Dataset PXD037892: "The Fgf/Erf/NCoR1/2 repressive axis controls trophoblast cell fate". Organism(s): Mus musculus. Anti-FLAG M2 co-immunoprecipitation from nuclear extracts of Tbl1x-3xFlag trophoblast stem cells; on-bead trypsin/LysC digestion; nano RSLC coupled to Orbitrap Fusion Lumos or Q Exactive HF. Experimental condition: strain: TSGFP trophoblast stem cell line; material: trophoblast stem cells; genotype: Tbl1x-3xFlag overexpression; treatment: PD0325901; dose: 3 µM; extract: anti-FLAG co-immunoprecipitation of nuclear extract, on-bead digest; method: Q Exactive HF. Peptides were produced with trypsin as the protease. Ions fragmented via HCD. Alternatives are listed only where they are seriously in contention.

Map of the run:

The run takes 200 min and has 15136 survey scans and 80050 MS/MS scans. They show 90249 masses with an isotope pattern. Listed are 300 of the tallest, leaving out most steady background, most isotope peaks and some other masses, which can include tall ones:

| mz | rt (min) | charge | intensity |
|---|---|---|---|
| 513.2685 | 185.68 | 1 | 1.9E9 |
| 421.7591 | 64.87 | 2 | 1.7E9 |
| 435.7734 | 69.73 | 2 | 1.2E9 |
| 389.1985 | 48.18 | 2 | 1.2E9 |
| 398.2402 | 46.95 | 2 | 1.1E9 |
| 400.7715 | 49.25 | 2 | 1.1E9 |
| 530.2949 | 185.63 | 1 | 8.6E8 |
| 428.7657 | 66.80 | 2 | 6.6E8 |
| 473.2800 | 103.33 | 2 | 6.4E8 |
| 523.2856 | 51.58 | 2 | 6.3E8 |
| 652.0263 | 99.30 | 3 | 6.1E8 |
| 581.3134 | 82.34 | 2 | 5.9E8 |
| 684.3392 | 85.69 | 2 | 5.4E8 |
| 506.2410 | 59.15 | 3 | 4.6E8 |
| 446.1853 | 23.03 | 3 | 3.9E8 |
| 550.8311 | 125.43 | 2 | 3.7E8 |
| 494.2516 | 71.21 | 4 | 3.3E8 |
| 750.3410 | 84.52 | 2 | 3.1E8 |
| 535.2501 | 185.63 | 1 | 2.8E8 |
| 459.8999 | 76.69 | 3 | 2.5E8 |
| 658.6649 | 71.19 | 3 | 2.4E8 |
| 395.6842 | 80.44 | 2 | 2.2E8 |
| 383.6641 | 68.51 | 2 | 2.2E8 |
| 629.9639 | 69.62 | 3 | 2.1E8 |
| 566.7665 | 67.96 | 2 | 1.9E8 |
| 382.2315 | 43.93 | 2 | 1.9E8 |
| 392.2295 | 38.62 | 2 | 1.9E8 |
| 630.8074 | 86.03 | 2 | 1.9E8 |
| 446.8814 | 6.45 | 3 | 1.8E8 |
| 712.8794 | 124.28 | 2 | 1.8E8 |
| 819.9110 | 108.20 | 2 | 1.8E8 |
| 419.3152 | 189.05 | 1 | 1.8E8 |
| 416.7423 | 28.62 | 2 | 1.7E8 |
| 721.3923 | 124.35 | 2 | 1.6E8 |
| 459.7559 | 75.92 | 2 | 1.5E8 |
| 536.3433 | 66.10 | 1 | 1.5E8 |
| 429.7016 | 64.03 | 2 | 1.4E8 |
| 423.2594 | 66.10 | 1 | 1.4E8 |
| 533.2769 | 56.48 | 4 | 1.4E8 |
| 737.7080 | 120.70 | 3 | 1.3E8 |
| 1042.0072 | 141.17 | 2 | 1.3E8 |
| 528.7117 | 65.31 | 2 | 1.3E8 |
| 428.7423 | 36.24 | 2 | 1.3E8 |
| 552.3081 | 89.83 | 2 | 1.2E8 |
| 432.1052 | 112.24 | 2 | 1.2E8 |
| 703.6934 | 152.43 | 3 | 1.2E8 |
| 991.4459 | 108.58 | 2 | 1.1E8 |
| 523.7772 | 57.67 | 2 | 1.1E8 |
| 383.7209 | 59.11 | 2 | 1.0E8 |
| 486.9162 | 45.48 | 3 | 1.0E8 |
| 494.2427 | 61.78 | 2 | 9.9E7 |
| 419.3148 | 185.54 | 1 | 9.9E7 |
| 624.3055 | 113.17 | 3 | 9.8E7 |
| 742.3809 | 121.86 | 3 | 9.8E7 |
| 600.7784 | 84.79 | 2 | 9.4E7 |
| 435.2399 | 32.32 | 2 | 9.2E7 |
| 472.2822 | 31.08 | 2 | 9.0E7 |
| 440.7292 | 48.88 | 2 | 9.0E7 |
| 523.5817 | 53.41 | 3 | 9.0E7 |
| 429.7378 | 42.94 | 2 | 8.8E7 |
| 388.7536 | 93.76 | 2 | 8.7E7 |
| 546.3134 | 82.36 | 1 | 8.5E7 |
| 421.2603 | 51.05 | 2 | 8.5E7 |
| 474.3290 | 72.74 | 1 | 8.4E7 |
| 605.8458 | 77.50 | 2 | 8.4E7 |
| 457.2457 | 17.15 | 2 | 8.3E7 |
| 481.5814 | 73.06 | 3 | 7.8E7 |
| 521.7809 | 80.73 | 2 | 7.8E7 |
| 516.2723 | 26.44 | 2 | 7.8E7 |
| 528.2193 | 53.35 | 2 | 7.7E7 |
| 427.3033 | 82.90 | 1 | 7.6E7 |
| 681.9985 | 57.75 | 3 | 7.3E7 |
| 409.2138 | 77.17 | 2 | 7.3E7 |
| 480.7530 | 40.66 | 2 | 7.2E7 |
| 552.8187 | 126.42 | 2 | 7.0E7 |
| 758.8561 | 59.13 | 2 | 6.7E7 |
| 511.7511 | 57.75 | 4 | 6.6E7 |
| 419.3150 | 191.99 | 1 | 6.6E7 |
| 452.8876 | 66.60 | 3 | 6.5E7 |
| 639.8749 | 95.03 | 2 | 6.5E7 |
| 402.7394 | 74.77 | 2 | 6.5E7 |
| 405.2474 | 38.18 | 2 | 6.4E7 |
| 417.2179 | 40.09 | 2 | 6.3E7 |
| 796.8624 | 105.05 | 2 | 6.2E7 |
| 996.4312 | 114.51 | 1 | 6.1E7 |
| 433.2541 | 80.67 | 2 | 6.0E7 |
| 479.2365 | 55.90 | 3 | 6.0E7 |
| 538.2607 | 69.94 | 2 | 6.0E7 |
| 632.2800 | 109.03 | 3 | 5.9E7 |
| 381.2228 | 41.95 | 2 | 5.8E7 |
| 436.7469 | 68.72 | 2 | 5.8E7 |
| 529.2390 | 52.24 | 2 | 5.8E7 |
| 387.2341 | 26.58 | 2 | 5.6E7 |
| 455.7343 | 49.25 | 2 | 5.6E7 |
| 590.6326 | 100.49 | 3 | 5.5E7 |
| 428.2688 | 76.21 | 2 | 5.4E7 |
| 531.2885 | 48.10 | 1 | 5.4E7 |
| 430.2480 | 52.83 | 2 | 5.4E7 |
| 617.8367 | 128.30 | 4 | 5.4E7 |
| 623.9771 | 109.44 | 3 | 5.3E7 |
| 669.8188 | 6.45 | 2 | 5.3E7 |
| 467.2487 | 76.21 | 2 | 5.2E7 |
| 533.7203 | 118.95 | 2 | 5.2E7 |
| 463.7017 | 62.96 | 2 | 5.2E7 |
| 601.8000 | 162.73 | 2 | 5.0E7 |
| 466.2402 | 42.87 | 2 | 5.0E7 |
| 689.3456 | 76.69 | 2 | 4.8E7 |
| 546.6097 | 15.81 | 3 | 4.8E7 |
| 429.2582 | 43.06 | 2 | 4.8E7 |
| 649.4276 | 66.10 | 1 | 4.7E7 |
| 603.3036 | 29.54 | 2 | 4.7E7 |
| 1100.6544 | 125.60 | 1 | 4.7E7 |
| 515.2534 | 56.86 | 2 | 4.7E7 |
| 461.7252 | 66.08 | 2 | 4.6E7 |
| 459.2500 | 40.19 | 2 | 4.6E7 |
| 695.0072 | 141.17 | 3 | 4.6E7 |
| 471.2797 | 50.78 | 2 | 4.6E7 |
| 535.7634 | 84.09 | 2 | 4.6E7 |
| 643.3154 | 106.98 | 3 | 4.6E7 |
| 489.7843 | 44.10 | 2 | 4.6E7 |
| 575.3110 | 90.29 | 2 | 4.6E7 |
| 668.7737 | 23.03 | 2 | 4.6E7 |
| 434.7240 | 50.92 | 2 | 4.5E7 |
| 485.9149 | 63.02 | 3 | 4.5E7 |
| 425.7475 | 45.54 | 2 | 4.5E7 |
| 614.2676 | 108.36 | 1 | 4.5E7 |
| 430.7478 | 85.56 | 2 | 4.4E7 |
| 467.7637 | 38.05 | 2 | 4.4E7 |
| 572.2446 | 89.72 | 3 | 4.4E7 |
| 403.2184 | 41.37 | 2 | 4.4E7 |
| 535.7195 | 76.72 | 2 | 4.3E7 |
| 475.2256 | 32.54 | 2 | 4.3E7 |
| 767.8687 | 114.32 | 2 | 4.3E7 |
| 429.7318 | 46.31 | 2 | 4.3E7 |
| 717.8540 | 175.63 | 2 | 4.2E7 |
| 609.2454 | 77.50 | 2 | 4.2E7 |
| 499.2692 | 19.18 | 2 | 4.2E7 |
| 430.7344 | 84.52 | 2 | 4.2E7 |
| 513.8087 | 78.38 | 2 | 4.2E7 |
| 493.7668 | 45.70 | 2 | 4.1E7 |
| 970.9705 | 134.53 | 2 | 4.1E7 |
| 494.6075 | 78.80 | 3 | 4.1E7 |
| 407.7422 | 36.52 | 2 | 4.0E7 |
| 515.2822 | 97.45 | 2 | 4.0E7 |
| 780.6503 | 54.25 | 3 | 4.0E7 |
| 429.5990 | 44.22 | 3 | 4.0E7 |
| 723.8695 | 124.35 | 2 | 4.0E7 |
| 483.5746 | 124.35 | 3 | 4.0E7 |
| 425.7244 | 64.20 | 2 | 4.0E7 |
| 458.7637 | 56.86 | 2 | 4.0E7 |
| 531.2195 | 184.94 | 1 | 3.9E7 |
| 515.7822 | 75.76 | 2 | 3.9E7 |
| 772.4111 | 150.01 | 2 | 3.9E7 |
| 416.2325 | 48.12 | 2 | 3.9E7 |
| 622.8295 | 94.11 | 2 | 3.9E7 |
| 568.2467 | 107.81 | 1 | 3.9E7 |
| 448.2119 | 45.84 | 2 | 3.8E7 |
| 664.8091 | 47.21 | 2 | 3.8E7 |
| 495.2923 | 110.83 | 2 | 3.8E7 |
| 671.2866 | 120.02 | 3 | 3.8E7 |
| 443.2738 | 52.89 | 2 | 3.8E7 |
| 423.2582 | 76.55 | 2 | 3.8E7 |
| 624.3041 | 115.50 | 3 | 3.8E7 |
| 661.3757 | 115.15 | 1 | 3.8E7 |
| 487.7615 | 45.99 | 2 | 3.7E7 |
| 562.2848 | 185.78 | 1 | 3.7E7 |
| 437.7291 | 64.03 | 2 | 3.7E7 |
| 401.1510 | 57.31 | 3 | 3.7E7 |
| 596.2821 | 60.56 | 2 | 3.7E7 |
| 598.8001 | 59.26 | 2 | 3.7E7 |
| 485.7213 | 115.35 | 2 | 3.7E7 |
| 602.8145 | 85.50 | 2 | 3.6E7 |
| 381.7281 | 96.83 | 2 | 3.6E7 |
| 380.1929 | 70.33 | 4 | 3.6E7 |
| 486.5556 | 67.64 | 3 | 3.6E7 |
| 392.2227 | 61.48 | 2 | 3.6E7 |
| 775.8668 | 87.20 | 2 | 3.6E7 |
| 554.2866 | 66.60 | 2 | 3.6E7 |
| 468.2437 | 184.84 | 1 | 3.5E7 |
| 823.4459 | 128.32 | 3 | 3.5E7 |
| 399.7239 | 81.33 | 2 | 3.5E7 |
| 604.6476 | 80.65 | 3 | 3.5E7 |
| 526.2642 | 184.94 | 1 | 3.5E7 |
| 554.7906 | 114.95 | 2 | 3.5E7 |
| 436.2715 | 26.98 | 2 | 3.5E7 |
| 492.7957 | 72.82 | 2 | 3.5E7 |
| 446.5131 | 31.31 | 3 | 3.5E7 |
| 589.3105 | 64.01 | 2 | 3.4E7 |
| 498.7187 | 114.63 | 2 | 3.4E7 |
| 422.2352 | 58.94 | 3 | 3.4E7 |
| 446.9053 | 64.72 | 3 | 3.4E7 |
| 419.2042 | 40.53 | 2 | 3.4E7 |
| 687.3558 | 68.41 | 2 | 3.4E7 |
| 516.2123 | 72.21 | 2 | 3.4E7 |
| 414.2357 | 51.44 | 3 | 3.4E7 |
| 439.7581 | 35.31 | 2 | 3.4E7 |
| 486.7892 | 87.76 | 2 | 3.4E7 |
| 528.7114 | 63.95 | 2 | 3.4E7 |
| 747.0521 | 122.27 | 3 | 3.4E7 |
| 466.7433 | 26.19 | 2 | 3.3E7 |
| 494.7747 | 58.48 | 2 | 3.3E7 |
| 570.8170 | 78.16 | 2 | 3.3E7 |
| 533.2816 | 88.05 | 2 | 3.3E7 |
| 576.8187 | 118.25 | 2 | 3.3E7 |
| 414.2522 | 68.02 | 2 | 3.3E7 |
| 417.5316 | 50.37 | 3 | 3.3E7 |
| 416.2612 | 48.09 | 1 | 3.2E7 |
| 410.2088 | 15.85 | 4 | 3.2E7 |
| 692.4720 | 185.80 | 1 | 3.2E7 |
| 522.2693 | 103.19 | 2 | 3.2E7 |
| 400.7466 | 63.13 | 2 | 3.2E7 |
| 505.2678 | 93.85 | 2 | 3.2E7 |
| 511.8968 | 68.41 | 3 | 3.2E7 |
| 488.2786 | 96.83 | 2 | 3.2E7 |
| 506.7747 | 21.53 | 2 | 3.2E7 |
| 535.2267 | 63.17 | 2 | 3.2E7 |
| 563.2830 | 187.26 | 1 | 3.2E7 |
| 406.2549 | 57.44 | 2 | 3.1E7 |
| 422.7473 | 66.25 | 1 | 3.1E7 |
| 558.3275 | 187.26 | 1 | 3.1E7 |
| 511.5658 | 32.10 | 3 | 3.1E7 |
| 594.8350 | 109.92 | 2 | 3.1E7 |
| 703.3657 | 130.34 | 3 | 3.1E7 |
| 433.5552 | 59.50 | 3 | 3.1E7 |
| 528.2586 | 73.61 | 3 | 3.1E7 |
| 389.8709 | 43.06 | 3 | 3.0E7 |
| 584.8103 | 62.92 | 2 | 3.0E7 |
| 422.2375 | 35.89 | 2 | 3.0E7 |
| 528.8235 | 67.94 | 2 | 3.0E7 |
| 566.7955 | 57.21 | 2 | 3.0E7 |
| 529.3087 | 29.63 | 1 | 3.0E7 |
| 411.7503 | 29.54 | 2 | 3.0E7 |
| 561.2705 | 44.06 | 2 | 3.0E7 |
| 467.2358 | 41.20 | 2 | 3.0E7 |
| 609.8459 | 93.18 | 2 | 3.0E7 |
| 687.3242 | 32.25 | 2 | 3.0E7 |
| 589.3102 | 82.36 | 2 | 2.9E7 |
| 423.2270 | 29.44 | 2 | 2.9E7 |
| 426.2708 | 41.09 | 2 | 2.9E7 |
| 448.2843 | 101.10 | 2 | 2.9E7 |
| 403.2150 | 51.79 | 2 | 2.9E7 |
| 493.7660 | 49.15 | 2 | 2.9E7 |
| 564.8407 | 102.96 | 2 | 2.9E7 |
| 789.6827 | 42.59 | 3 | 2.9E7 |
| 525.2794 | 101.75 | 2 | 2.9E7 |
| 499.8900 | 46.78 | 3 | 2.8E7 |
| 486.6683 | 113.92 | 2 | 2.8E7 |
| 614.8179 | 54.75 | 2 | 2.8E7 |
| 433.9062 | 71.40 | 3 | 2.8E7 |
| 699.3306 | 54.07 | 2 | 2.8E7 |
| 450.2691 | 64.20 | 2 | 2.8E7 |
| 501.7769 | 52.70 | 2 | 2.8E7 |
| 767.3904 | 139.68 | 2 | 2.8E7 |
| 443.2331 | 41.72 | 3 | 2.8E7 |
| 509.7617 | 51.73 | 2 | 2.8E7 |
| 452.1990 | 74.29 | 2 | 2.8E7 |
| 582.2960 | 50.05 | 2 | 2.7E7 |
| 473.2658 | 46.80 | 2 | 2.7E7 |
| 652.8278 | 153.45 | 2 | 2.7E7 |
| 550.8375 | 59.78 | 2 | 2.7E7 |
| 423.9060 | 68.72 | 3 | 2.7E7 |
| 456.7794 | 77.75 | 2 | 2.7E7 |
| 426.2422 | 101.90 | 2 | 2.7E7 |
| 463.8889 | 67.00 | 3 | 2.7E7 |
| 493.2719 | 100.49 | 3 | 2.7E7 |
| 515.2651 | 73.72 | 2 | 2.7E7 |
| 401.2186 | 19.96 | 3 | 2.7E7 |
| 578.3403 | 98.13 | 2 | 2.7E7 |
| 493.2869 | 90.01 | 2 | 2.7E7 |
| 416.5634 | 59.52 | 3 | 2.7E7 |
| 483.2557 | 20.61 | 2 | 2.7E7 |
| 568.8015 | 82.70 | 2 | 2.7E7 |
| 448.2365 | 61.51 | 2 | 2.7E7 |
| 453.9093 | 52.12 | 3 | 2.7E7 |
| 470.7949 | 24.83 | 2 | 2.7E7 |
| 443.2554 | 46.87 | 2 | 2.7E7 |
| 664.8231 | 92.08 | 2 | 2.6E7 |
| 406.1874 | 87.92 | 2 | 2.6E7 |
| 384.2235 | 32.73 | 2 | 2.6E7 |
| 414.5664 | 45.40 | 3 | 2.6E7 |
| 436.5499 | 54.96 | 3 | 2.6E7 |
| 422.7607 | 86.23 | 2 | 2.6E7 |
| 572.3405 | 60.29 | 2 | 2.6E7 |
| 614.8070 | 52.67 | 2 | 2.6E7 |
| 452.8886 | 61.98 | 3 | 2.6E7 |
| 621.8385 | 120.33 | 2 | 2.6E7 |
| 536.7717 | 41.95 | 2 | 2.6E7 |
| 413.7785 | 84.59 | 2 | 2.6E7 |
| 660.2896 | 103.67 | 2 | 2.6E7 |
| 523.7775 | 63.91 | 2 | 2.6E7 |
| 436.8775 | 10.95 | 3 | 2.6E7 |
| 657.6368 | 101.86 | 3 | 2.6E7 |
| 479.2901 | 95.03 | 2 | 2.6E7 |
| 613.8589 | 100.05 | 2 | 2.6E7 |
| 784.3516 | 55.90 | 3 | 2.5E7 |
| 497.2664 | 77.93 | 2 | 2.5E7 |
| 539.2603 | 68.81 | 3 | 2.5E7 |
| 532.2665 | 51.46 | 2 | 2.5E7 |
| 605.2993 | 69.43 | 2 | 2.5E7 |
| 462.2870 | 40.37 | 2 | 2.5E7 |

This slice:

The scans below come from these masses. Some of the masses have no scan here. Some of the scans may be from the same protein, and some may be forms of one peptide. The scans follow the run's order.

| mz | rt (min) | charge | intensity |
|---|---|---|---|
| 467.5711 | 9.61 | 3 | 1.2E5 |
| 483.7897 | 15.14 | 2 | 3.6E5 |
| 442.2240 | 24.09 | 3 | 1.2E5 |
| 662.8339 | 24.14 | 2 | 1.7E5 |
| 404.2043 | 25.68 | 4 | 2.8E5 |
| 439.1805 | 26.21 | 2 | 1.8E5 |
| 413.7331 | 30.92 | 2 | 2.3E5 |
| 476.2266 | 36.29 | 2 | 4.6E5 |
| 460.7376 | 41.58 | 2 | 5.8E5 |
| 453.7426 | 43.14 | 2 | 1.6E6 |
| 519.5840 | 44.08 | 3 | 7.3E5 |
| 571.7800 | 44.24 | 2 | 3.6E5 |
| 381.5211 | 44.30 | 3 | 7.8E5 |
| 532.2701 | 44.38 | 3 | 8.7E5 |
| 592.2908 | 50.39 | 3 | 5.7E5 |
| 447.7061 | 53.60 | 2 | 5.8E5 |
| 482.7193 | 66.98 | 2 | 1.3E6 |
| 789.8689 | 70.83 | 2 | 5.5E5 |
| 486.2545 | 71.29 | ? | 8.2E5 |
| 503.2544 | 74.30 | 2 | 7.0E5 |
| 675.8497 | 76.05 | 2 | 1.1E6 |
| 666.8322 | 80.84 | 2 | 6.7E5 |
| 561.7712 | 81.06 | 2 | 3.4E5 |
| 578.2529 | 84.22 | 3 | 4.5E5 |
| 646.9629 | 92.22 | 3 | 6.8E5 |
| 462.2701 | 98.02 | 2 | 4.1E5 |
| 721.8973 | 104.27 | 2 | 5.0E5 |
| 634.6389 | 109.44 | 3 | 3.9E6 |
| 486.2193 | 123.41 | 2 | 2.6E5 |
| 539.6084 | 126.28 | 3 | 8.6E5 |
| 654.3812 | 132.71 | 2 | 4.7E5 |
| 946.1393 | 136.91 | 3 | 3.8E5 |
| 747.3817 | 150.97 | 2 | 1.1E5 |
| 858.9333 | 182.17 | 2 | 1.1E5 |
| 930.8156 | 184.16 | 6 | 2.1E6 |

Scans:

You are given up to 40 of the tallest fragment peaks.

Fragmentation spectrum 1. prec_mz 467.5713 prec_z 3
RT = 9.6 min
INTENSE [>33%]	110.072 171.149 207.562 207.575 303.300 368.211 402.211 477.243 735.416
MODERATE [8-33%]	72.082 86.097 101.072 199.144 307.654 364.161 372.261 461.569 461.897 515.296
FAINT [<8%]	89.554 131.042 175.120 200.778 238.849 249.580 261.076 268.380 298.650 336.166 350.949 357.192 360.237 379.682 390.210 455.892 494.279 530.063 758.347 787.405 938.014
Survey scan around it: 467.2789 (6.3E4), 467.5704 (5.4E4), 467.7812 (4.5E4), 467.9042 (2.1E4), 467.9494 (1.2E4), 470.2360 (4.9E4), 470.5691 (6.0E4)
Best candidate: RSSALQSGHSSQR, probability 99%
Source protein: AF4/FMR2 family member 4 (Aff4, Q9ESC8)
Peak labels:
immonium L/I: 86.097
immonium Q: 101.072
immonium H: 110.072
y1: 175.120
y5-H2O^2+: 298.650
y5^2+: 307.654
y6^2+: 336.166
y7^2+: 379.682
y3: 390.210
b4: 402.211
p-H2O^3+: 461.569
p-NH3^3+: 461.897
y4: 477.243
b5: 515.296
b8: 787.405

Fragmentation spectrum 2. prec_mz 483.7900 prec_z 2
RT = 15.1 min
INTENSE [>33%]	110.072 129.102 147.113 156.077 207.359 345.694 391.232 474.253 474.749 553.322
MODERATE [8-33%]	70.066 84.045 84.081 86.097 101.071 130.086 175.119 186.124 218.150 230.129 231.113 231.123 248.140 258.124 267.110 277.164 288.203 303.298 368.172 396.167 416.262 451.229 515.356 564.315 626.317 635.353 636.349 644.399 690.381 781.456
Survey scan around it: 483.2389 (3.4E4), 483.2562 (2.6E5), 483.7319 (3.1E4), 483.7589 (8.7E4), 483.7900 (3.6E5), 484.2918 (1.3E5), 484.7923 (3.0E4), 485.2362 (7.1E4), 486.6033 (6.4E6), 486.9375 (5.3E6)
Best candidate: GKHEALLAK, probability 99%
Source protein: Structural maintenance of chromosomes protein 2 (Smc2, Q8CG48)
Peak labels:
immonium E-H2O: 84.045
immonium K-NH3: 84.081
immonium L/I: 86.097
immonium H: 110.072
y1-H2O: 129.102
y1-NH3: 130.086
y1: 147.113
b2: 186.124
y2: 218.150
y7^2+: 391.232
internal HEAL: 451.229
y5: 515.356
b6: 636.349
y6: 644.399
y7: 781.456

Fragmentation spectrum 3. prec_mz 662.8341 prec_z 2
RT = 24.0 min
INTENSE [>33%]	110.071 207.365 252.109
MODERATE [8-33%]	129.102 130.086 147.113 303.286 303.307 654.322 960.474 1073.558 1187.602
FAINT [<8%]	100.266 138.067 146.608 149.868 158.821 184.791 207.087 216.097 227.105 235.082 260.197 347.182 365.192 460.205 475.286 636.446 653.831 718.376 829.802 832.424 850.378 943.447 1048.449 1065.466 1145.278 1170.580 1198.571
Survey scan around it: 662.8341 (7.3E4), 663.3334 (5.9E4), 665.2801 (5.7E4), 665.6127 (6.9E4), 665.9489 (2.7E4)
Best candidate: HNLQNNESQLK, probability 99%
Source protein: Structural maintenance of chromosomes protein 2 (Smc2, Q8CG48)
Peak labels:
immonium H: 110.071
y1-H2O: 129.102
y1-NH3: 130.086
y1: 147.113
internal SQ: 216.097
b2-NH3: 235.082
b2: 252.109
y2: 260.197
b3-H2O: 347.182
b3: 365.192
b8-H2O^2+: 460.205
y4: 475.286
p-H2O^2+: 653.831
p-NH3^2+: 654.322
y6: 718.376
y7: 832.424
b7: 850.378
y8-NH3: 943.447
y8: 960.474
b9-NH3: 1048.449
b9: 1065.466
y9: 1073.558
y10-NH3: 1170.580
y10: 1187.602

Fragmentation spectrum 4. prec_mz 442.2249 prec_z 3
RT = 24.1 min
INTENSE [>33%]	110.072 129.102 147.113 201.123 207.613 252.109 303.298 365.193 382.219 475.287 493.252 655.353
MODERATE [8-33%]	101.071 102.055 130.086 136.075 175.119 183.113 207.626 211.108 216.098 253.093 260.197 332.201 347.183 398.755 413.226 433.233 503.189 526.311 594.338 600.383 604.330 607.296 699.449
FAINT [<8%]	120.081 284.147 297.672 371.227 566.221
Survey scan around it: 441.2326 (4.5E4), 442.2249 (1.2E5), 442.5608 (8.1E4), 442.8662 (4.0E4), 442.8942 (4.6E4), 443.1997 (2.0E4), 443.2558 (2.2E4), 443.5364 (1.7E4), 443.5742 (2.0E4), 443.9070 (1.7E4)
Same neutral mass as scan 3, at another charge and at about the same time. Shared peaks include that scan's b2, b3, y1, y2 and y4.
Best candidate: HNLQNNESQLK, probability 99%
Source protein: Structural maintenance of chromosomes protein 2 (Smc2, Q8CG48)
Peak labels:
immonium Q: 101.071
immonium E: 102.055
immonium H: 110.072
y1-H2O: 129.102
y1-NH3: 130.086
y1: 147.113
b2: 252.109
y2: 260.197
b3-H2O: 347.183
b3: 365.193
y3-NH3: 371.227
y4: 475.287
b4: 493.252
y5: 604.330
b5: 607.296

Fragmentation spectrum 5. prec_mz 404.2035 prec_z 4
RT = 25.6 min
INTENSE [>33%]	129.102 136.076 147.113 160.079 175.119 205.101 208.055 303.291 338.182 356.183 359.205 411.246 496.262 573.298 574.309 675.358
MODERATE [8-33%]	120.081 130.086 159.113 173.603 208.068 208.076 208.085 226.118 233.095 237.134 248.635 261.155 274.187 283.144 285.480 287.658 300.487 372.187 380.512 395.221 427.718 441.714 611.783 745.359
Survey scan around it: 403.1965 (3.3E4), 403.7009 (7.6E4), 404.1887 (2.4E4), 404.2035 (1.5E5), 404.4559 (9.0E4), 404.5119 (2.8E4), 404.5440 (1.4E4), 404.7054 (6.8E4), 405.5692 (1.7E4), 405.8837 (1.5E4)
Best candidate: HVHLEEHQETINK, probability 90%
Source protein: Centromere-associated protein E (Cenpe, Q6RT24)
Peak labels:
y1-H2O: 129.102
y1-NH3: 130.086
y1: 147.113
b2: 237.134
y2: 261.155
b3-H2O: 356.183
b9^3+: 380.512
b7^2+: 441.714
b10-H2O^2+: 611.783
b6: 745.359

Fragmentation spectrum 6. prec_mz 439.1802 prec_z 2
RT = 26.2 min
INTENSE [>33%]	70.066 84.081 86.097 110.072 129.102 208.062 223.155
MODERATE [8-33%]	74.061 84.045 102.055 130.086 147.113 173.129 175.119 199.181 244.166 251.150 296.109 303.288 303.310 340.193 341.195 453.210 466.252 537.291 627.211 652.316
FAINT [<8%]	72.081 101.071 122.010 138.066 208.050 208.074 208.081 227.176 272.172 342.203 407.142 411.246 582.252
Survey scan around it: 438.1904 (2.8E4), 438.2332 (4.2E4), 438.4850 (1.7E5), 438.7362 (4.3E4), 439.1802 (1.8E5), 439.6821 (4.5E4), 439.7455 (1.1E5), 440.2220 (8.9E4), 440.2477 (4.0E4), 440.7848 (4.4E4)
Best candidate: HISEDC[Methylthio]K, probability 80%
Source protein: Actin-binding LIM protein 1 (Ablim1, E9Q9C1), if the peptide is right
Peak labels:
immonium E-H2O: 84.045
immonium K-NH3: 84.081
immonium L/I: 86.097
immonium E: 102.055
immonium H: 110.072
y1-H2O: 129.102
y1-NH3: 130.086
y1: 147.113
a2: 223.155
b2: 251.150
y2: 296.109
b5: 582.252
y5: 627.211

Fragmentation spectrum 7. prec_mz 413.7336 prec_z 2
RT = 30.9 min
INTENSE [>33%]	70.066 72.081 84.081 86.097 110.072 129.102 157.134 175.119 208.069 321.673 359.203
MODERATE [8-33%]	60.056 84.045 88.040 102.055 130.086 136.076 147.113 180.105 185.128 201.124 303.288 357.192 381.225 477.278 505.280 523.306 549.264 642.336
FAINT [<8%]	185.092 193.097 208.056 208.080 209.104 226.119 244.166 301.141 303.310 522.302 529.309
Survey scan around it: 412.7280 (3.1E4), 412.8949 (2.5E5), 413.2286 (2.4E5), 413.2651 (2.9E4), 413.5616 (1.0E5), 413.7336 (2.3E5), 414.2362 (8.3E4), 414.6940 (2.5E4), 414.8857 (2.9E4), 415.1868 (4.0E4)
Best candidate: IAHMNLK, probability 95%
Source protein: Centromere-associated protein E (Cenpe, Q6RT24)
Peak labels:
immonium K-NH3: 84.081
immonium L/I: 86.097
immonium H: 110.072
y1-H2O: 129.102
y1-NH3: 130.086
y1: 147.113
a2: 157.134
b2: 185.128
internal AH: 209.104
y5^2+: 321.673
y6^2+: 357.192
y4: 505.280
b5-H2O: 549.264
y5: 642.336

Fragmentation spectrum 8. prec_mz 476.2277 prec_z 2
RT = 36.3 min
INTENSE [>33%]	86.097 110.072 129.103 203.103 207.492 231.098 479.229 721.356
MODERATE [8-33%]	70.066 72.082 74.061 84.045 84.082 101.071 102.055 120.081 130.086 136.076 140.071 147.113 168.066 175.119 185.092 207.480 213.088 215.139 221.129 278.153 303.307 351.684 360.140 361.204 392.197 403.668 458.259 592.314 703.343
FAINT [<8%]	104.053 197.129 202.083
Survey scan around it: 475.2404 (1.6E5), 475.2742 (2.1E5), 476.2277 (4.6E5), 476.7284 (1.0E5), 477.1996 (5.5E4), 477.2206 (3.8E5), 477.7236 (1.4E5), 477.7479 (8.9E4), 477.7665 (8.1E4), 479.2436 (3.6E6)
Best candidate: TEEISNMK, probability 99%
Source protein: Centromere-associated protein E (Cenpe, Q6RT24)
Peak labels:
a1: 74.061
immonium E-H2O: 84.045
immonium K-NH3: 84.082
immonium L/I: 86.097
immonium E: 102.055
immonium M: 104.053
y1-H2O: 129.103
y1-NH3: 130.086
y1: 147.113
internal SN: 202.083
a2: 203.103
b2-H2O: 213.088
b2: 231.098
y2: 278.153
b3: 360.140
y3: 392.197
y4: 479.229
y5: 592.314
y6-H2O: 703.343
y6: 721.356

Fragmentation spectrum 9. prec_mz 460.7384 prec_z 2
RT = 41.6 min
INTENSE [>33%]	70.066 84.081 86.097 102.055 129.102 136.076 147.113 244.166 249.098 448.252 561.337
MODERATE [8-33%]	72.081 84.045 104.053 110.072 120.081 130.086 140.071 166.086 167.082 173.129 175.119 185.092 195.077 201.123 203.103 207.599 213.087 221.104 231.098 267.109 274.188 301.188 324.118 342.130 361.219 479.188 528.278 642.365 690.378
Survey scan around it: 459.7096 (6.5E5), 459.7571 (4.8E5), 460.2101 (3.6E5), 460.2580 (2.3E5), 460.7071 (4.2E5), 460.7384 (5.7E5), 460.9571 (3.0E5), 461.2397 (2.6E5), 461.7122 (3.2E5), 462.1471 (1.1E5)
Best candidate: ETELSSVR, probability 99%
Source protein: Centromere-associated protein E (Cenpe, Q6RT24)
Peak labels:
immonium V: 72.081
immonium E-H2O: 84.045
immonium L/I: 86.097
a1: 102.055
internal LS-CO: 173.129
y1: 175.119
internal LS: 201.123
a2: 203.103
b2-H2O: 213.087
b2: 231.098
y2: 274.188
b3-H2O: 342.130
y3: 361.219
y4: 448.252
y5: 561.337
y6: 690.378

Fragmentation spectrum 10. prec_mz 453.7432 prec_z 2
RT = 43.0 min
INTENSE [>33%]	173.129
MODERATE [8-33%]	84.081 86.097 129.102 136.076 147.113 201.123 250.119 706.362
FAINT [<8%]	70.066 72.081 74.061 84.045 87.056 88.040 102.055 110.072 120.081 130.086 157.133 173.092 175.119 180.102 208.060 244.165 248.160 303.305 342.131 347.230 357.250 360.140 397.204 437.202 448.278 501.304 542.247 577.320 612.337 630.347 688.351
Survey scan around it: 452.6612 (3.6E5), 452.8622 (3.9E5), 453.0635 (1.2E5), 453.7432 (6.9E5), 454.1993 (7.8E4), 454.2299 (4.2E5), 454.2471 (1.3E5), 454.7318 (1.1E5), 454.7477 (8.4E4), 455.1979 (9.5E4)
Best candidate: SLEETVTK, probability 99%
Source protein: Centromere-associated protein E (Cenpe, Q6RT24)
Peak labels:
immonium V: 72.081
immonium T: 74.061
immonium E-H2O: 84.045
immonium K-NH3: 84.081
immonium L/I: 86.097
immonium E: 102.055
y1-H2O: 129.102
y1-NH3: 130.086
y1: 147.113
a2: 173.129
b2: 201.123
y2: 248.160
internal EET-H2O: 342.131
y3: 347.230
internal EET: 360.140
y4: 448.278
b5-H2O: 542.247
y5: 577.320
y6-H2O: 688.351
y6: 706.362

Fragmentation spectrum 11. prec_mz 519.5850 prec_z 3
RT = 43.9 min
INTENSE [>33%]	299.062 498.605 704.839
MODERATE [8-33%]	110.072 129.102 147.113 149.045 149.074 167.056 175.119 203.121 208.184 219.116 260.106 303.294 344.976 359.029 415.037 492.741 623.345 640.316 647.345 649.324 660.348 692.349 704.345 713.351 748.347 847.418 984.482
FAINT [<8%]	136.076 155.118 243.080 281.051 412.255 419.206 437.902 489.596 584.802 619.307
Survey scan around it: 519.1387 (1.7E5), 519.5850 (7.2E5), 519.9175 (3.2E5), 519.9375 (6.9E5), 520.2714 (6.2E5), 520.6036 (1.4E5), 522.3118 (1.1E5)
Best candidate: MQEALHVESEQQK, probability 99%
Source protein: Centromere-associated protein E (Cenpe, Q6RT24)
Peak labels:
immonium H: 110.072
y1-H2O: 129.102
y1: 147.113
b2-NH3: 243.080
b2: 260.106
y8^2+: 492.741
y10^2+: 584.802
y5: 619.307
y11-H2O^2+: 640.316
y11^2+: 649.324
y12-H2O^2+: 704.345
y12-NH3^2+: 704.839
y12^2+: 713.351
y6: 748.347
y7: 847.418
y8: 984.482

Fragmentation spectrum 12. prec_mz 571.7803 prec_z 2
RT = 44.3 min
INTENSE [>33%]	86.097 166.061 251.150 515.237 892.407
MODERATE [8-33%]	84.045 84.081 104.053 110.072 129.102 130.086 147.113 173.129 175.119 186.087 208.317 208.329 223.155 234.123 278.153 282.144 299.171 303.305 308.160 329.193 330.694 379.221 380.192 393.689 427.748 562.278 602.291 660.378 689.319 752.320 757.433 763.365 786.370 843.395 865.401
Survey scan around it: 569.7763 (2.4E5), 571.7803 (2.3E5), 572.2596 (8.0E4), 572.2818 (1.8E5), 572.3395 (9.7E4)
Best candidate: IHENLEEMK, probability 95%
Source protein: Centromere-associated protein E (Cenpe, Q6RT24)
Peak labels:
immonium E-H2O: 84.045
immonium K-NH3: 84.081
immonium L/I: 86.097
immonium M: 104.053
immonium H: 110.072
y1-H2O: 129.102
y1-NH3: 130.086
y1: 147.113
a2: 223.155
b2: 251.150
y2: 278.153
b3: 380.192
y8^2+: 515.237
y6: 763.365
b7: 865.401
y7: 892.407

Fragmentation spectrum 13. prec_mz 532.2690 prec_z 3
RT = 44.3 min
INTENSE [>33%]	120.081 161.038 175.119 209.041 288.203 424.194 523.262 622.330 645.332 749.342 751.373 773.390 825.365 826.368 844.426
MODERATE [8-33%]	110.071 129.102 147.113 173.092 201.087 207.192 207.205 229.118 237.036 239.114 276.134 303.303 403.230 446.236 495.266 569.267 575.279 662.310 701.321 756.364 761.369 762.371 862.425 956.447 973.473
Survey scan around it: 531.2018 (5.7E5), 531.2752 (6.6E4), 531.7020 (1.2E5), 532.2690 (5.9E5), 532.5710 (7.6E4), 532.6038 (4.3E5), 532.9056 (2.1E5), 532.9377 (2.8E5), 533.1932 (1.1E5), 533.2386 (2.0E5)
Best candidate: HTNAVVEAQNQDLR, probability 99%
Source protein: Centromere-associated protein E (Cenpe, Q6RT24)
Peak labels:
immonium H: 110.071
internal EA-CO: 173.092
y1: 175.119
internal EA: 201.087
internal VE: 229.118
b2: 239.114
y2: 288.203
y3: 403.230
b4: 424.194
a5: 495.266
b5: 523.262
b6: 622.330
y5: 645.332
b7: 751.373
y6-NH3: 756.364
y6: 773.390
y7: 844.426
y8-NH3: 956.447
y8: 973.473

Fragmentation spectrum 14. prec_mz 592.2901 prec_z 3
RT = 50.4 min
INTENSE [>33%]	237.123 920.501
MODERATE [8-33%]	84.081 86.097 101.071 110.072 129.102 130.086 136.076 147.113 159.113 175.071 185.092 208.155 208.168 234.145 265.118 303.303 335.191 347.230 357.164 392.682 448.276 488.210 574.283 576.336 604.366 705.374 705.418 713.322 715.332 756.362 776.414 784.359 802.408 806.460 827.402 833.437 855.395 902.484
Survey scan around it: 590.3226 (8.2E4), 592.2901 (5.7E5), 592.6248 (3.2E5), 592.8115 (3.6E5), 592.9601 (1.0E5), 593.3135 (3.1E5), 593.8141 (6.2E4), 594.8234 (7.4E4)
Best candidate: DSERPQAASGAEQLTSK, probability 99%
Source protein: Centromere-associated protein E (Cenpe, Q6RT24)
Peak labels:
immonium K-NH3: 84.081
immonium L/I: 86.097
immonium Q: 101.071
y1-H2O: 129.102
y1-NH3: 130.086
y1: 147.113
a2: 175.071
y2: 234.145
y3: 335.191
b6^2+: 357.164
b7^2+: 392.682
y4: 448.276
b4: 488.210
y5: 576.336
y6: 705.374
b6: 713.322
a7: 756.362
y7: 776.414
b7: 784.359
a8: 827.402
y8: 833.437
b8: 855.395

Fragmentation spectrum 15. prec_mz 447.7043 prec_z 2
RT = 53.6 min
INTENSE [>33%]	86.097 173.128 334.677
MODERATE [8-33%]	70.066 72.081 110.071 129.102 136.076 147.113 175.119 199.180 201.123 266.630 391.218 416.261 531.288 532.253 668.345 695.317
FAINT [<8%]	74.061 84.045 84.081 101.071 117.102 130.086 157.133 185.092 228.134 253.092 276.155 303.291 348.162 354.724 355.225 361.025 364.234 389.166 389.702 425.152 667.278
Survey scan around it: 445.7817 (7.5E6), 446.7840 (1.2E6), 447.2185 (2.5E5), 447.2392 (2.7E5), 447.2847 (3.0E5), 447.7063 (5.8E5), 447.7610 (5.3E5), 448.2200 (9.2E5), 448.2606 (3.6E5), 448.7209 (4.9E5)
Best candidate: VQELC[Methylthio]EK, probability 98%
Source protein: Centromere-associated protein E (Cenpe, Q6RT24)
Peak labels:
immonium V: 72.081
immonium E-H2O: 84.045
immonium K-NH3: 84.081
immonium L/I: 86.097
immonium Q: 101.071
y1-H2O: 129.102
y1-NH3: 130.086
y1: 147.113
b2: 228.134
y2: 276.155
y6-H2O^2+: 389.166
y3: 425.152
y5: 667.278

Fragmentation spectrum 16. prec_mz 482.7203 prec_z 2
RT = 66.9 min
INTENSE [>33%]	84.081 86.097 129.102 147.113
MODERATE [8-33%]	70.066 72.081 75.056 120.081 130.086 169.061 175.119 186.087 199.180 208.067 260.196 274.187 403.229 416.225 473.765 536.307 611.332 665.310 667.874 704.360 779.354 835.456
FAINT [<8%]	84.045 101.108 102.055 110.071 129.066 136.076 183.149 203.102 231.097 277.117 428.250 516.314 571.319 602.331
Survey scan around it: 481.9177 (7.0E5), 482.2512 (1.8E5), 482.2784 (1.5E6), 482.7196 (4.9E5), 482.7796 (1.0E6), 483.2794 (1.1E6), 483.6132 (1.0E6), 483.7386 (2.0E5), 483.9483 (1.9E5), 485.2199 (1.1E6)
Best candidate: GQNC[Methylthio]LEVR, probability 99%
Source protein: Zinc finger and BTB domain-containing protein 7B (Zbtb7b, Q64321)
Peak labels:
immonium V: 72.081
immonium E-H2O: 84.045
immonium L/I: 86.097
immonium E: 102.055
b2-NH3: 169.061
y1: 175.119
b2: 186.087
y2: 274.187
y3: 403.229
y4: 516.314
y5: 665.310
y6: 779.354
Apparently also in the isolation window: KGEIFELK [z=2] - y1 147.113, y2 260.196, b4 428.250, y4 536.307, b6 704.360, y7 835.456

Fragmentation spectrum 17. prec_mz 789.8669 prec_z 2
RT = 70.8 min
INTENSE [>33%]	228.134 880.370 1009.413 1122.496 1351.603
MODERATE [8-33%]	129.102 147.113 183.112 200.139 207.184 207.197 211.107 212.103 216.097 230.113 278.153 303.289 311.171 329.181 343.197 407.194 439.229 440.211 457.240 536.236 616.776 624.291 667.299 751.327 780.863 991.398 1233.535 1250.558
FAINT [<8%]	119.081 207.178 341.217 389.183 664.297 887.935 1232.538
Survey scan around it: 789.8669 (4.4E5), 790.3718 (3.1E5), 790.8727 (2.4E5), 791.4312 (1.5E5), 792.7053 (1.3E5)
Best candidate: LNTQLEESQEEMK, probability 99%
Source protein: Centromere-associated protein E (Cenpe, Q6RT24)
Peak labels:
y1-H2O: 129.102
y1: 147.113
a2: 200.139
b2-NH3: 211.107
internal TQ-H2O: 212.103
internal NT: 216.097
b2: 228.134
internal TQ: 230.113
y2: 278.153
b3-H2O: 311.171
b3: 329.181
internal TQL: 343.197
y3-H2O: 389.183
y3: 407.194
b4-H2O: 439.229
b4-NH3: 440.211
b4: 457.240
y4: 536.236
y10-H2O^2+: 616.776
y5: 664.297
y11-H2O^2+: 667.299
y6: 751.327
p-H2O^2+: 780.863
y7: 880.370
y8-H2O: 991.398
y8: 1009.413
y9: 1122.496
y10-H2O: 1232.538
y10-NH3: 1233.535
y10: 1250.558
y11: 1351.603

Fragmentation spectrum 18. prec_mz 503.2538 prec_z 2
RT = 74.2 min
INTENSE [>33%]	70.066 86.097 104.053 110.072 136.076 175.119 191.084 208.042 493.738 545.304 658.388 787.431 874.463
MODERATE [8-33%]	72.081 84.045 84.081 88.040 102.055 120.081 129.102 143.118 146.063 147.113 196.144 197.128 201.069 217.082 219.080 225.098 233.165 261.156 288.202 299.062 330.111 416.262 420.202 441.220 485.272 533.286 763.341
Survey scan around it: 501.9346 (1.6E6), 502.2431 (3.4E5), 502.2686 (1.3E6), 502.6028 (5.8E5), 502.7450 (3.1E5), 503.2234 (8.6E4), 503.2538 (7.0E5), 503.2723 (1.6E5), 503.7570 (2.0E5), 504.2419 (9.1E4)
Best candidate: MSELEQLR, probability 99%
Source protein: Centromere-associated protein E (Cenpe, Q6RT24) (or a close relative)
Peak labels:
immonium E-H2O: 84.045
immonium L/I: 86.097
immonium E: 102.055
immonium M: 104.053
y1: 175.119
a2: 191.084
b2-H2O: 201.069
internal SE: 217.082
b2: 219.080
y2: 288.202
b3-H2O: 330.111
y3: 416.262
y4: 545.304
y5: 658.388
y6: 787.431
y7: 874.463

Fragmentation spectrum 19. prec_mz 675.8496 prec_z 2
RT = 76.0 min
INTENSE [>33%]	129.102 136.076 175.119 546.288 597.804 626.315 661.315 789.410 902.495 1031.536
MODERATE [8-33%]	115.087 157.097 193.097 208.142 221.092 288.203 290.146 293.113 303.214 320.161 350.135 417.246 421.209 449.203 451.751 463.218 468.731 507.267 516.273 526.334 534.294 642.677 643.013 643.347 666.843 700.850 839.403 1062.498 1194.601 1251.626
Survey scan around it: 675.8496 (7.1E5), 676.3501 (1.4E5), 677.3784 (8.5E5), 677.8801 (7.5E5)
Best candidate: VGYELKDEIER, probability 99%
Source protein: U4/U6 small nuclear ribonucleoprotein Prp31 (Prpf31, Q8CCF0)
Peak labels:
a2: 129.102
immonium Y: 136.076
b2: 157.097
y1: 175.119
internal GY-CO: 193.097
internal GY: 221.092
internal YE: 293.113
b3: 320.161
internal GYE: 350.135
y3: 417.246
a4: 421.209
b4: 449.203
y7^2+: 451.751
internal GYEL: 463.218
y8-H2O^2+: 507.267
y8^2+: 516.273
internal YELK: 534.294
y4: 546.288
y9^2+: 597.804
y10^2+: 626.315
y5: 661.315
p-H2O^2+: 666.843
y6: 789.410
y7: 902.495
y8: 1031.536
y9: 1194.601
y10: 1251.626

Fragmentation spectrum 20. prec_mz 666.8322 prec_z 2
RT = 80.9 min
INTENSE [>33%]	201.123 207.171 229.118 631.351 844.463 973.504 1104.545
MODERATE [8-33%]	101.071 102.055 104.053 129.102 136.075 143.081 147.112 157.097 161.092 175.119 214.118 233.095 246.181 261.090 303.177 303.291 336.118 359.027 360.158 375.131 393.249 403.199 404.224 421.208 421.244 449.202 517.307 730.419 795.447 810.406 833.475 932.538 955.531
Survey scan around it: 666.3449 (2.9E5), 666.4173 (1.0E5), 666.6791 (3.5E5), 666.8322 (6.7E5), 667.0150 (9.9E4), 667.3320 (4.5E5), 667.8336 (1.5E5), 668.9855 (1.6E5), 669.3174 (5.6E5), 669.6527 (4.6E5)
Best candidate: VEMENVNLTQR, probability 99%
Source protein: Centromere-associated protein E (Cenpe, Q6RT24)
Peak labels:
immonium Q: 101.071
immonium E: 102.055
immonium M: 104.053
y1: 175.119
a2: 201.123
internal NV: 214.118
b2: 229.118
internal EM-CO: 233.095
internal EM: 261.090
y2: 303.177
b3: 360.158
internal MEN: 375.131
y3: 404.224
y4: 517.307
y5: 631.351
y6: 730.419
y7: 844.463
y8: 973.504
y9: 1104.545

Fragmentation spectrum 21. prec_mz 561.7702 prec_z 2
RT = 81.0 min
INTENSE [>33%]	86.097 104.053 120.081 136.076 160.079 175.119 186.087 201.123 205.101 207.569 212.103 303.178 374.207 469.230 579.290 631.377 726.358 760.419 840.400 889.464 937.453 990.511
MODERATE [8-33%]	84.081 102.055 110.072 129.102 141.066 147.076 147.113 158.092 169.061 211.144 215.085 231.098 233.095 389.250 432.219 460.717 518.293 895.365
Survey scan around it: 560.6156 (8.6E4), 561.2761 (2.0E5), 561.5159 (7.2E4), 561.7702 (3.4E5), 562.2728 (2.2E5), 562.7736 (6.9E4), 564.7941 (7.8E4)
Best candidate: ANPNFFEQR, probability 99%
Source protein: AF4/FMR2 family member 4 (Aff4, Q9ESC8)
Peak labels:
immonium E: 102.055
immonium F: 120.081
a2: 158.092
b2-NH3: 169.061
y1: 175.119
b2: 186.087
y2: 303.178
y3: 432.219
y7-NH3^2+: 460.717
y7^2+: 469.230
y4: 579.290
y5: 726.358
y6: 840.400
y7: 937.453

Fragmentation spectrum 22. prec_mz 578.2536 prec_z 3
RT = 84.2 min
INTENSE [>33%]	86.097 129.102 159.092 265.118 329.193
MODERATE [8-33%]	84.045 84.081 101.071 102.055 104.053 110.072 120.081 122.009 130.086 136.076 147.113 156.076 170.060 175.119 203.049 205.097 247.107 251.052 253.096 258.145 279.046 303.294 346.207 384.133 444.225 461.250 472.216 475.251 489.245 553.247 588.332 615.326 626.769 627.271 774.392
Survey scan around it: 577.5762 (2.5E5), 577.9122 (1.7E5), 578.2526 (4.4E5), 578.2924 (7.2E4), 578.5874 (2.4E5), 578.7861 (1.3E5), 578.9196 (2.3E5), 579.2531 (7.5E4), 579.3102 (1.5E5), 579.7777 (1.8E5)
Best candidate: C[Methylthio]EMDHLNQQLEAQK, probability 90%
Source protein: Centromere-associated protein E (Cenpe, Q6RT24)
Peak labels:
immonium E-H2O: 84.045
immonium K-NH3: 84.081
immonium L/I: 86.097
immonium Q: 101.071
immonium E: 102.055
immonium M: 104.053
immonium H: 110.072
a1: 122.009
y1-H2O: 129.102
y1-NH3: 130.086
y1: 147.113
a2: 251.052
y2-NH3: 258.145
b2: 279.046
y3: 346.207
internal MDH: 384.133
y4: 475.251
y5: 588.332

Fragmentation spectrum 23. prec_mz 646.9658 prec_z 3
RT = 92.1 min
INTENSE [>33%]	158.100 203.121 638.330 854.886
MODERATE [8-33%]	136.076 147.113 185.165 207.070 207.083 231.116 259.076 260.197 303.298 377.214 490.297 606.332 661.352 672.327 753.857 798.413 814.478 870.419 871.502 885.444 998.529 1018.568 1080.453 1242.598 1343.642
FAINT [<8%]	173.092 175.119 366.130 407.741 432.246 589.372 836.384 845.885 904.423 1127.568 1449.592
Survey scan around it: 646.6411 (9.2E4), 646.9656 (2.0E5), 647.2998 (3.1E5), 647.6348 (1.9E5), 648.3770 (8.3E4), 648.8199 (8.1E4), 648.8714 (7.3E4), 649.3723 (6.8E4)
Best candidate: MVSDYTDEISHTQGDLK, probability 99%
Source protein: Centromere-associated protein E (Cenpe, Q6RT24)
Peak labels:
immonium Y: 136.076
y1: 147.113
a2: 203.121
b2: 231.116
y2: 260.197
internal SDY: 366.130
y4: 432.246
y6: 661.352
y12^2+: 672.327
y13^2+: 753.857
y7: 798.413
y15-H2O^2+: 845.885
y15^2+: 854.886
y8: 885.444
y16^2+: 904.423
y9: 998.529
y10: 1127.568
y11: 1242.598
y12: 1343.642
Apparently also in the isolation window: QM[Oxidation]FGPQVLTTR [z=2] - y1 175.119, y3 377.214, y4 490.297, y5 589.372, y7 814.478, y8 871.502, y9 1018.568

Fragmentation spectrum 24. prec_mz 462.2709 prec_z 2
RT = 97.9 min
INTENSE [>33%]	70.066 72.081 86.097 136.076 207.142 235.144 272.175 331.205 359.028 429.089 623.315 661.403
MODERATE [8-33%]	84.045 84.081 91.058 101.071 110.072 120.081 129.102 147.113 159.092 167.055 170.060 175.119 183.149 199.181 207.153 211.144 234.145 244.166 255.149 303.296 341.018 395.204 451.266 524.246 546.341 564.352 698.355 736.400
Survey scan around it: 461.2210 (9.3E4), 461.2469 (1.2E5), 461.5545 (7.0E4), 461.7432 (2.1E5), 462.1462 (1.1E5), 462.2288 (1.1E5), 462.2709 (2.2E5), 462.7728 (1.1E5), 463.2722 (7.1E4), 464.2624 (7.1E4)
Best candidate: no confident match

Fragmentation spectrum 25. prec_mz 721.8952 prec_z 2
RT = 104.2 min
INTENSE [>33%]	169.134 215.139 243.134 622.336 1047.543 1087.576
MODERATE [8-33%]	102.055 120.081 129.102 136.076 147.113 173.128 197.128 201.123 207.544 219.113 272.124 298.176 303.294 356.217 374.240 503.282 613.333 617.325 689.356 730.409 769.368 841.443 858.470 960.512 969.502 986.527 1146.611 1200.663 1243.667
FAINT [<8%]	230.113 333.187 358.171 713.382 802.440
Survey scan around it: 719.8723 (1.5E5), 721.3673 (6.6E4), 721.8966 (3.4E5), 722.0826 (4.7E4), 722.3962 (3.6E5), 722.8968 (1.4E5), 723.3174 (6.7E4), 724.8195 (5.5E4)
Best candidate: LELTQQLNENLK, probability 99%
Source protein: Centromere-associated protein E (Cenpe, Q6RT24)
Peak labels:
immonium E: 102.055
y1-H2O: 129.102
y1: 147.113
a2: 215.139
internal TQ: 230.113
b2: 243.134
b3: 356.217
internal TQQ: 358.171
y3: 374.240
y4: 503.282
y5: 617.325
b6: 713.382
y6: 730.409
y7-NH3: 841.443
y7: 858.470
y8-NH3: 969.502
y8: 986.527
y9: 1087.576
y10: 1200.663

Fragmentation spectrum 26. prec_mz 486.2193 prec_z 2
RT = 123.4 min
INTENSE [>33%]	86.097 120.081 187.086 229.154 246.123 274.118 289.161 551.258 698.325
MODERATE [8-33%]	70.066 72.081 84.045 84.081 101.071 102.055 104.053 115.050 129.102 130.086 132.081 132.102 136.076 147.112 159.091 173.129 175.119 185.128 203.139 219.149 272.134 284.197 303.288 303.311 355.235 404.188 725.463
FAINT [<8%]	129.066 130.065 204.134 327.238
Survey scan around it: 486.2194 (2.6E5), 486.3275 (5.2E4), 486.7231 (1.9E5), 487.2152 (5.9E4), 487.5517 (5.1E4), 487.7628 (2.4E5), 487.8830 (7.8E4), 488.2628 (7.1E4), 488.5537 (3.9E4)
Best candidate: SWFFDNR, probability 90%
Source protein: Centromere-associated protein E (Cenpe, Q6RT24)
Peak labels:
immonium F: 120.081
immonium W: 159.091
y1: 175.119
a2: 246.123
y2-NH3: 272.134
b2: 274.118
y2: 289.161
y3: 404.188
y4: 551.258
y5: 698.325

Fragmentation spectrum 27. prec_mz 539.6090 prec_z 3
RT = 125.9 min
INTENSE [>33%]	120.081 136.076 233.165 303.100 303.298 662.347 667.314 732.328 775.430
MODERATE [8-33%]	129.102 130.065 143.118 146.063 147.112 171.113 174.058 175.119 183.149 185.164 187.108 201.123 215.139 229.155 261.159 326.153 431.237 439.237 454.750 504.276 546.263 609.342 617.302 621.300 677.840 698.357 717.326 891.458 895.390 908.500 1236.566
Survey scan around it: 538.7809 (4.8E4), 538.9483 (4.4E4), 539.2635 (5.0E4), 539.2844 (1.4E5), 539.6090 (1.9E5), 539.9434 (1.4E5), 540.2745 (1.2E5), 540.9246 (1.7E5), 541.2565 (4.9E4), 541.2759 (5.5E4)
Best candidate: unassigned

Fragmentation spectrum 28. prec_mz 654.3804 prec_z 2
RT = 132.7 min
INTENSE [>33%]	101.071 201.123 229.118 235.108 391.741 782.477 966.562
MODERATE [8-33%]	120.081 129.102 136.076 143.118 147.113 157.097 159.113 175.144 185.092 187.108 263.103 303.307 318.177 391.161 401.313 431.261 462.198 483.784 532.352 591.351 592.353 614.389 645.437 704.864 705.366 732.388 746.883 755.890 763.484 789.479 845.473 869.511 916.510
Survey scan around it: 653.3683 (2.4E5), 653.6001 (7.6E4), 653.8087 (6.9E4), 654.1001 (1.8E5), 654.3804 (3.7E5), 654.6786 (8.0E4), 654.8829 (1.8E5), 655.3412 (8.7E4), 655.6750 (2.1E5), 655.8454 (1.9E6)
Best candidate: DLLPSPAGPILSK, probability 99%
Source protein: AF4/FMR2 family member 4 (Aff4, Q9ESC8)
Peak labels:
y1-H2O: 129.102
y1: 147.113
internal PS-CO: 157.097
internal PS: 185.092
a2: 201.123
b2: 229.118
y8^2+: 391.741
y10^2+: 483.784
y6: 614.389
y8: 782.477
y9: 869.511
y10: 966.562
Apparently also in the isolation window: DFQAISDVIGNK [z=2] - b2 263.103, y3 318.177, b3 391.161, y4 431.261, b4 462.198, y7 732.388, y8 845.473, y9 916.510

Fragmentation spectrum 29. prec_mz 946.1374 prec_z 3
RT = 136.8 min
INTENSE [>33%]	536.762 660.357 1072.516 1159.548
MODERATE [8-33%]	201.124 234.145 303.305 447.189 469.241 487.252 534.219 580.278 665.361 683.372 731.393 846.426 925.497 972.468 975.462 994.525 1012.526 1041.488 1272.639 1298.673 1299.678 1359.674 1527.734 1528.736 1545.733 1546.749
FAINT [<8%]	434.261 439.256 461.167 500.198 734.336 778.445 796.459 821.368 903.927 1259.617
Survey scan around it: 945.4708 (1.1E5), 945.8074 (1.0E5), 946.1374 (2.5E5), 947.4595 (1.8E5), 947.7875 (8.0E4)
Best candidate: none found

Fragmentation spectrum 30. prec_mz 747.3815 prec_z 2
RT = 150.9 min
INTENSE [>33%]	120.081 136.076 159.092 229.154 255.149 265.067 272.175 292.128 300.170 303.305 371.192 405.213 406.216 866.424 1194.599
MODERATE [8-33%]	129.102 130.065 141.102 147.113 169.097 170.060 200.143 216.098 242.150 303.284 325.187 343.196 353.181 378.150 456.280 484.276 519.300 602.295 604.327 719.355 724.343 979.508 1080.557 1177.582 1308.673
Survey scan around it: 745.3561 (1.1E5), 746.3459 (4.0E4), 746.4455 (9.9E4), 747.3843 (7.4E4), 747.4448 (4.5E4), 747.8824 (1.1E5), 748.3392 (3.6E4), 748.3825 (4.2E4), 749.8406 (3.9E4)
Best candidate: WLNTLFDTENLK, probability 99%
Source protein: Centromere-associated protein E (Cenpe, Q6RT24)
Peak labels:
immonium F: 120.081
y1-H2O: 129.102
y1: 147.113
immonium W: 159.092
a2: 272.175
b2: 300.170
y5: 604.327
y6: 719.355
y7: 866.424
y8: 979.508
y9: 1080.557
y10-NH3: 1177.582
y10: 1194.599

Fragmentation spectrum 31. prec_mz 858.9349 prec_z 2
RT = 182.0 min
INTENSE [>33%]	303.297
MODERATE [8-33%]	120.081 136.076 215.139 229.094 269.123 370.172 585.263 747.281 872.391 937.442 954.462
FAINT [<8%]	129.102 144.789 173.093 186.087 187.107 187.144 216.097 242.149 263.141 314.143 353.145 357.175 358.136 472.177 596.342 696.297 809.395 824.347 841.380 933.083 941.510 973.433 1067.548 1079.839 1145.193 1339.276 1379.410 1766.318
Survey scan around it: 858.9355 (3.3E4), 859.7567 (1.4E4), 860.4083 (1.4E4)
Best candidate: NNENLQQILTNATIM, probability 99%
Source protein: U4/U6 small nuclear ribonucleoprotein Prp31 (Prpf31, Q8CCF0)
Peak labels:
b2: 229.094
y2: 263.141
internal ENL: 357.175
b3: 358.136
b4: 472.177
b5: 585.263
b6-NH3: 696.297
b7-NH3: 824.347
b7: 841.380
b8-NH3: 937.442
b8: 954.462
b9: 1067.548

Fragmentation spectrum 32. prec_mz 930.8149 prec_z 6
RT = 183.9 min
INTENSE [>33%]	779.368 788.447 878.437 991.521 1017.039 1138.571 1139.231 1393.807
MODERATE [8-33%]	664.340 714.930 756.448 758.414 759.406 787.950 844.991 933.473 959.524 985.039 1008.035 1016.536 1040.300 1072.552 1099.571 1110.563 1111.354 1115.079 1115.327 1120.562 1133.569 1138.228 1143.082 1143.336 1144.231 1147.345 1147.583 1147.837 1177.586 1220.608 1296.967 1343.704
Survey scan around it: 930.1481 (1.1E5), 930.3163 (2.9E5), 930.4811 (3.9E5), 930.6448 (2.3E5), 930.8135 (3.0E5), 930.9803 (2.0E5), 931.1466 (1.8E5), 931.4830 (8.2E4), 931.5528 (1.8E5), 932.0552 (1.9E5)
Best candidate: none found

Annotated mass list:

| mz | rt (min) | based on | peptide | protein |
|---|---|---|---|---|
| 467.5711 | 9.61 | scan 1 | RSSALQSGHSSQR | Aff4 |
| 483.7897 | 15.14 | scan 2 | GKHEALLAK | Smc2 |
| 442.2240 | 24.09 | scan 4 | HNLQNNESQLK | Smc2 |
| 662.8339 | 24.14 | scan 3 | HNLQNNESQLK | Smc2 |
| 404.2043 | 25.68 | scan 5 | HVHLEEHQETINK | Cenpe |
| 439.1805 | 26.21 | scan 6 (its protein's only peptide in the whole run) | HISEDC[Methylthio]K (uncertain) | Ablim1, if the peptide is right (rests on one peptide) |
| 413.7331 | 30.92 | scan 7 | IAHMNLK | Cenpe |
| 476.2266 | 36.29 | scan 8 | TEEISNMK | Cenpe |
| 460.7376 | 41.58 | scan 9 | ETELSSVR | Cenpe |
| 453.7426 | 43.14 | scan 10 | SLEETVTK | Cenpe |
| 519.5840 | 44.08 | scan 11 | MQEALHVESEQQK | Cenpe |
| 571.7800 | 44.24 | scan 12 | IHENLEEMK | Cenpe |
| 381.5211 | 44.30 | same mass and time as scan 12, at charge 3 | IHENLEEMK | Cenpe |
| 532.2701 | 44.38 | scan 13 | HTNAVVEAQNQDLR | Cenpe |
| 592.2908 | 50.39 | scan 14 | DSERPQAASGAEQLTSK | Cenpe |
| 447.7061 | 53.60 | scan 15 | VQELC[Methylthio]EK | Cenpe |
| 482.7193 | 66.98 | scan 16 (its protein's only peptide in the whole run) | GQNC[Methylthio]LEVR | Zbtb7b (rests on one peptide) |
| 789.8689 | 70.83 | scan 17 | LNTQLEESQEEMK | Cenpe |
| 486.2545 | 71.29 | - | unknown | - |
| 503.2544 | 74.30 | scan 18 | MSELEQLR | Cenpe (or a close relative) |
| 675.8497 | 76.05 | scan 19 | VGYELKDEIER | Prpf31 |
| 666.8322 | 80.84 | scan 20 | VEMENVNLTQR | Cenpe |
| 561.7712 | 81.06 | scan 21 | ANPNFFEQR | Aff4 |
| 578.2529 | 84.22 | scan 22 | C[Methylthio]EMDHLNQQLEAQK | Cenpe |
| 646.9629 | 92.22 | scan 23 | MVSDYTDEISHTQGDLK | Cenpe |
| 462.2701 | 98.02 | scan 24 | unknown | - |
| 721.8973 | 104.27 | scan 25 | LELTQQLNENLK | Cenpe |
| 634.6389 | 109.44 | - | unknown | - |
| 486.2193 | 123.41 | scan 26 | SWFFDNR | Cenpe |
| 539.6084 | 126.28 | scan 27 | unknown | - |
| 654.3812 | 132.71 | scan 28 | DLLPSPAGPILSK | Aff4 |
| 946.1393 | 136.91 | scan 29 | unknown | - |
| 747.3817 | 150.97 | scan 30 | WLNTLFDTENLK | Cenpe |
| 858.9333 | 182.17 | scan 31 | NNENLQQILTNATIM | Prpf31 |
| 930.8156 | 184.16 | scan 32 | unknown | - |

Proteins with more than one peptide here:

- Scans 1, 21 and 28: 3 peptides of AF4/FMR2 family member 4 (Aff4, Q9ESC8). These scans cover residues 90-98, 123-135 and 805-817 of its 1160 residues.
- Scans 2, 3 and 4: 2 peptides of Structural maintenance of chromosomes protein 2 (Smc2, Q8CG48). These scans cover residues 494-502 and 899-909 of its 1191 residues.
- Scans 5, 7, 8, 9, 10, 11, 12, 13, 14, 15, 17, 18, 20, 22, 23, 25, 26 and 30: 18 peptides of Centromere-associated protein E (Cenpe, Q6RT24). These scans cover residues 1405-1412, 1426-1432, 1448-1455, 1475-1487, 1499-1511, 1545-1558, 1564-1574, 1609-1616, 1628-1640, 1644-1674, 1716-1727, 1773-1779, 1796-1803, 1862-1870, 2110-2121, 2203-2219 and 2417-2423 of its 2474 residues. 1 of the peptides could also come from a close relative.
- Scans 19 and 31: 2 peptides of U4/U6 small nuclear ribonucleoprotein Prp31 (Prpf31, Q8CCF0). These scans cover residues 151-165 and 316-326 of its 499 residues.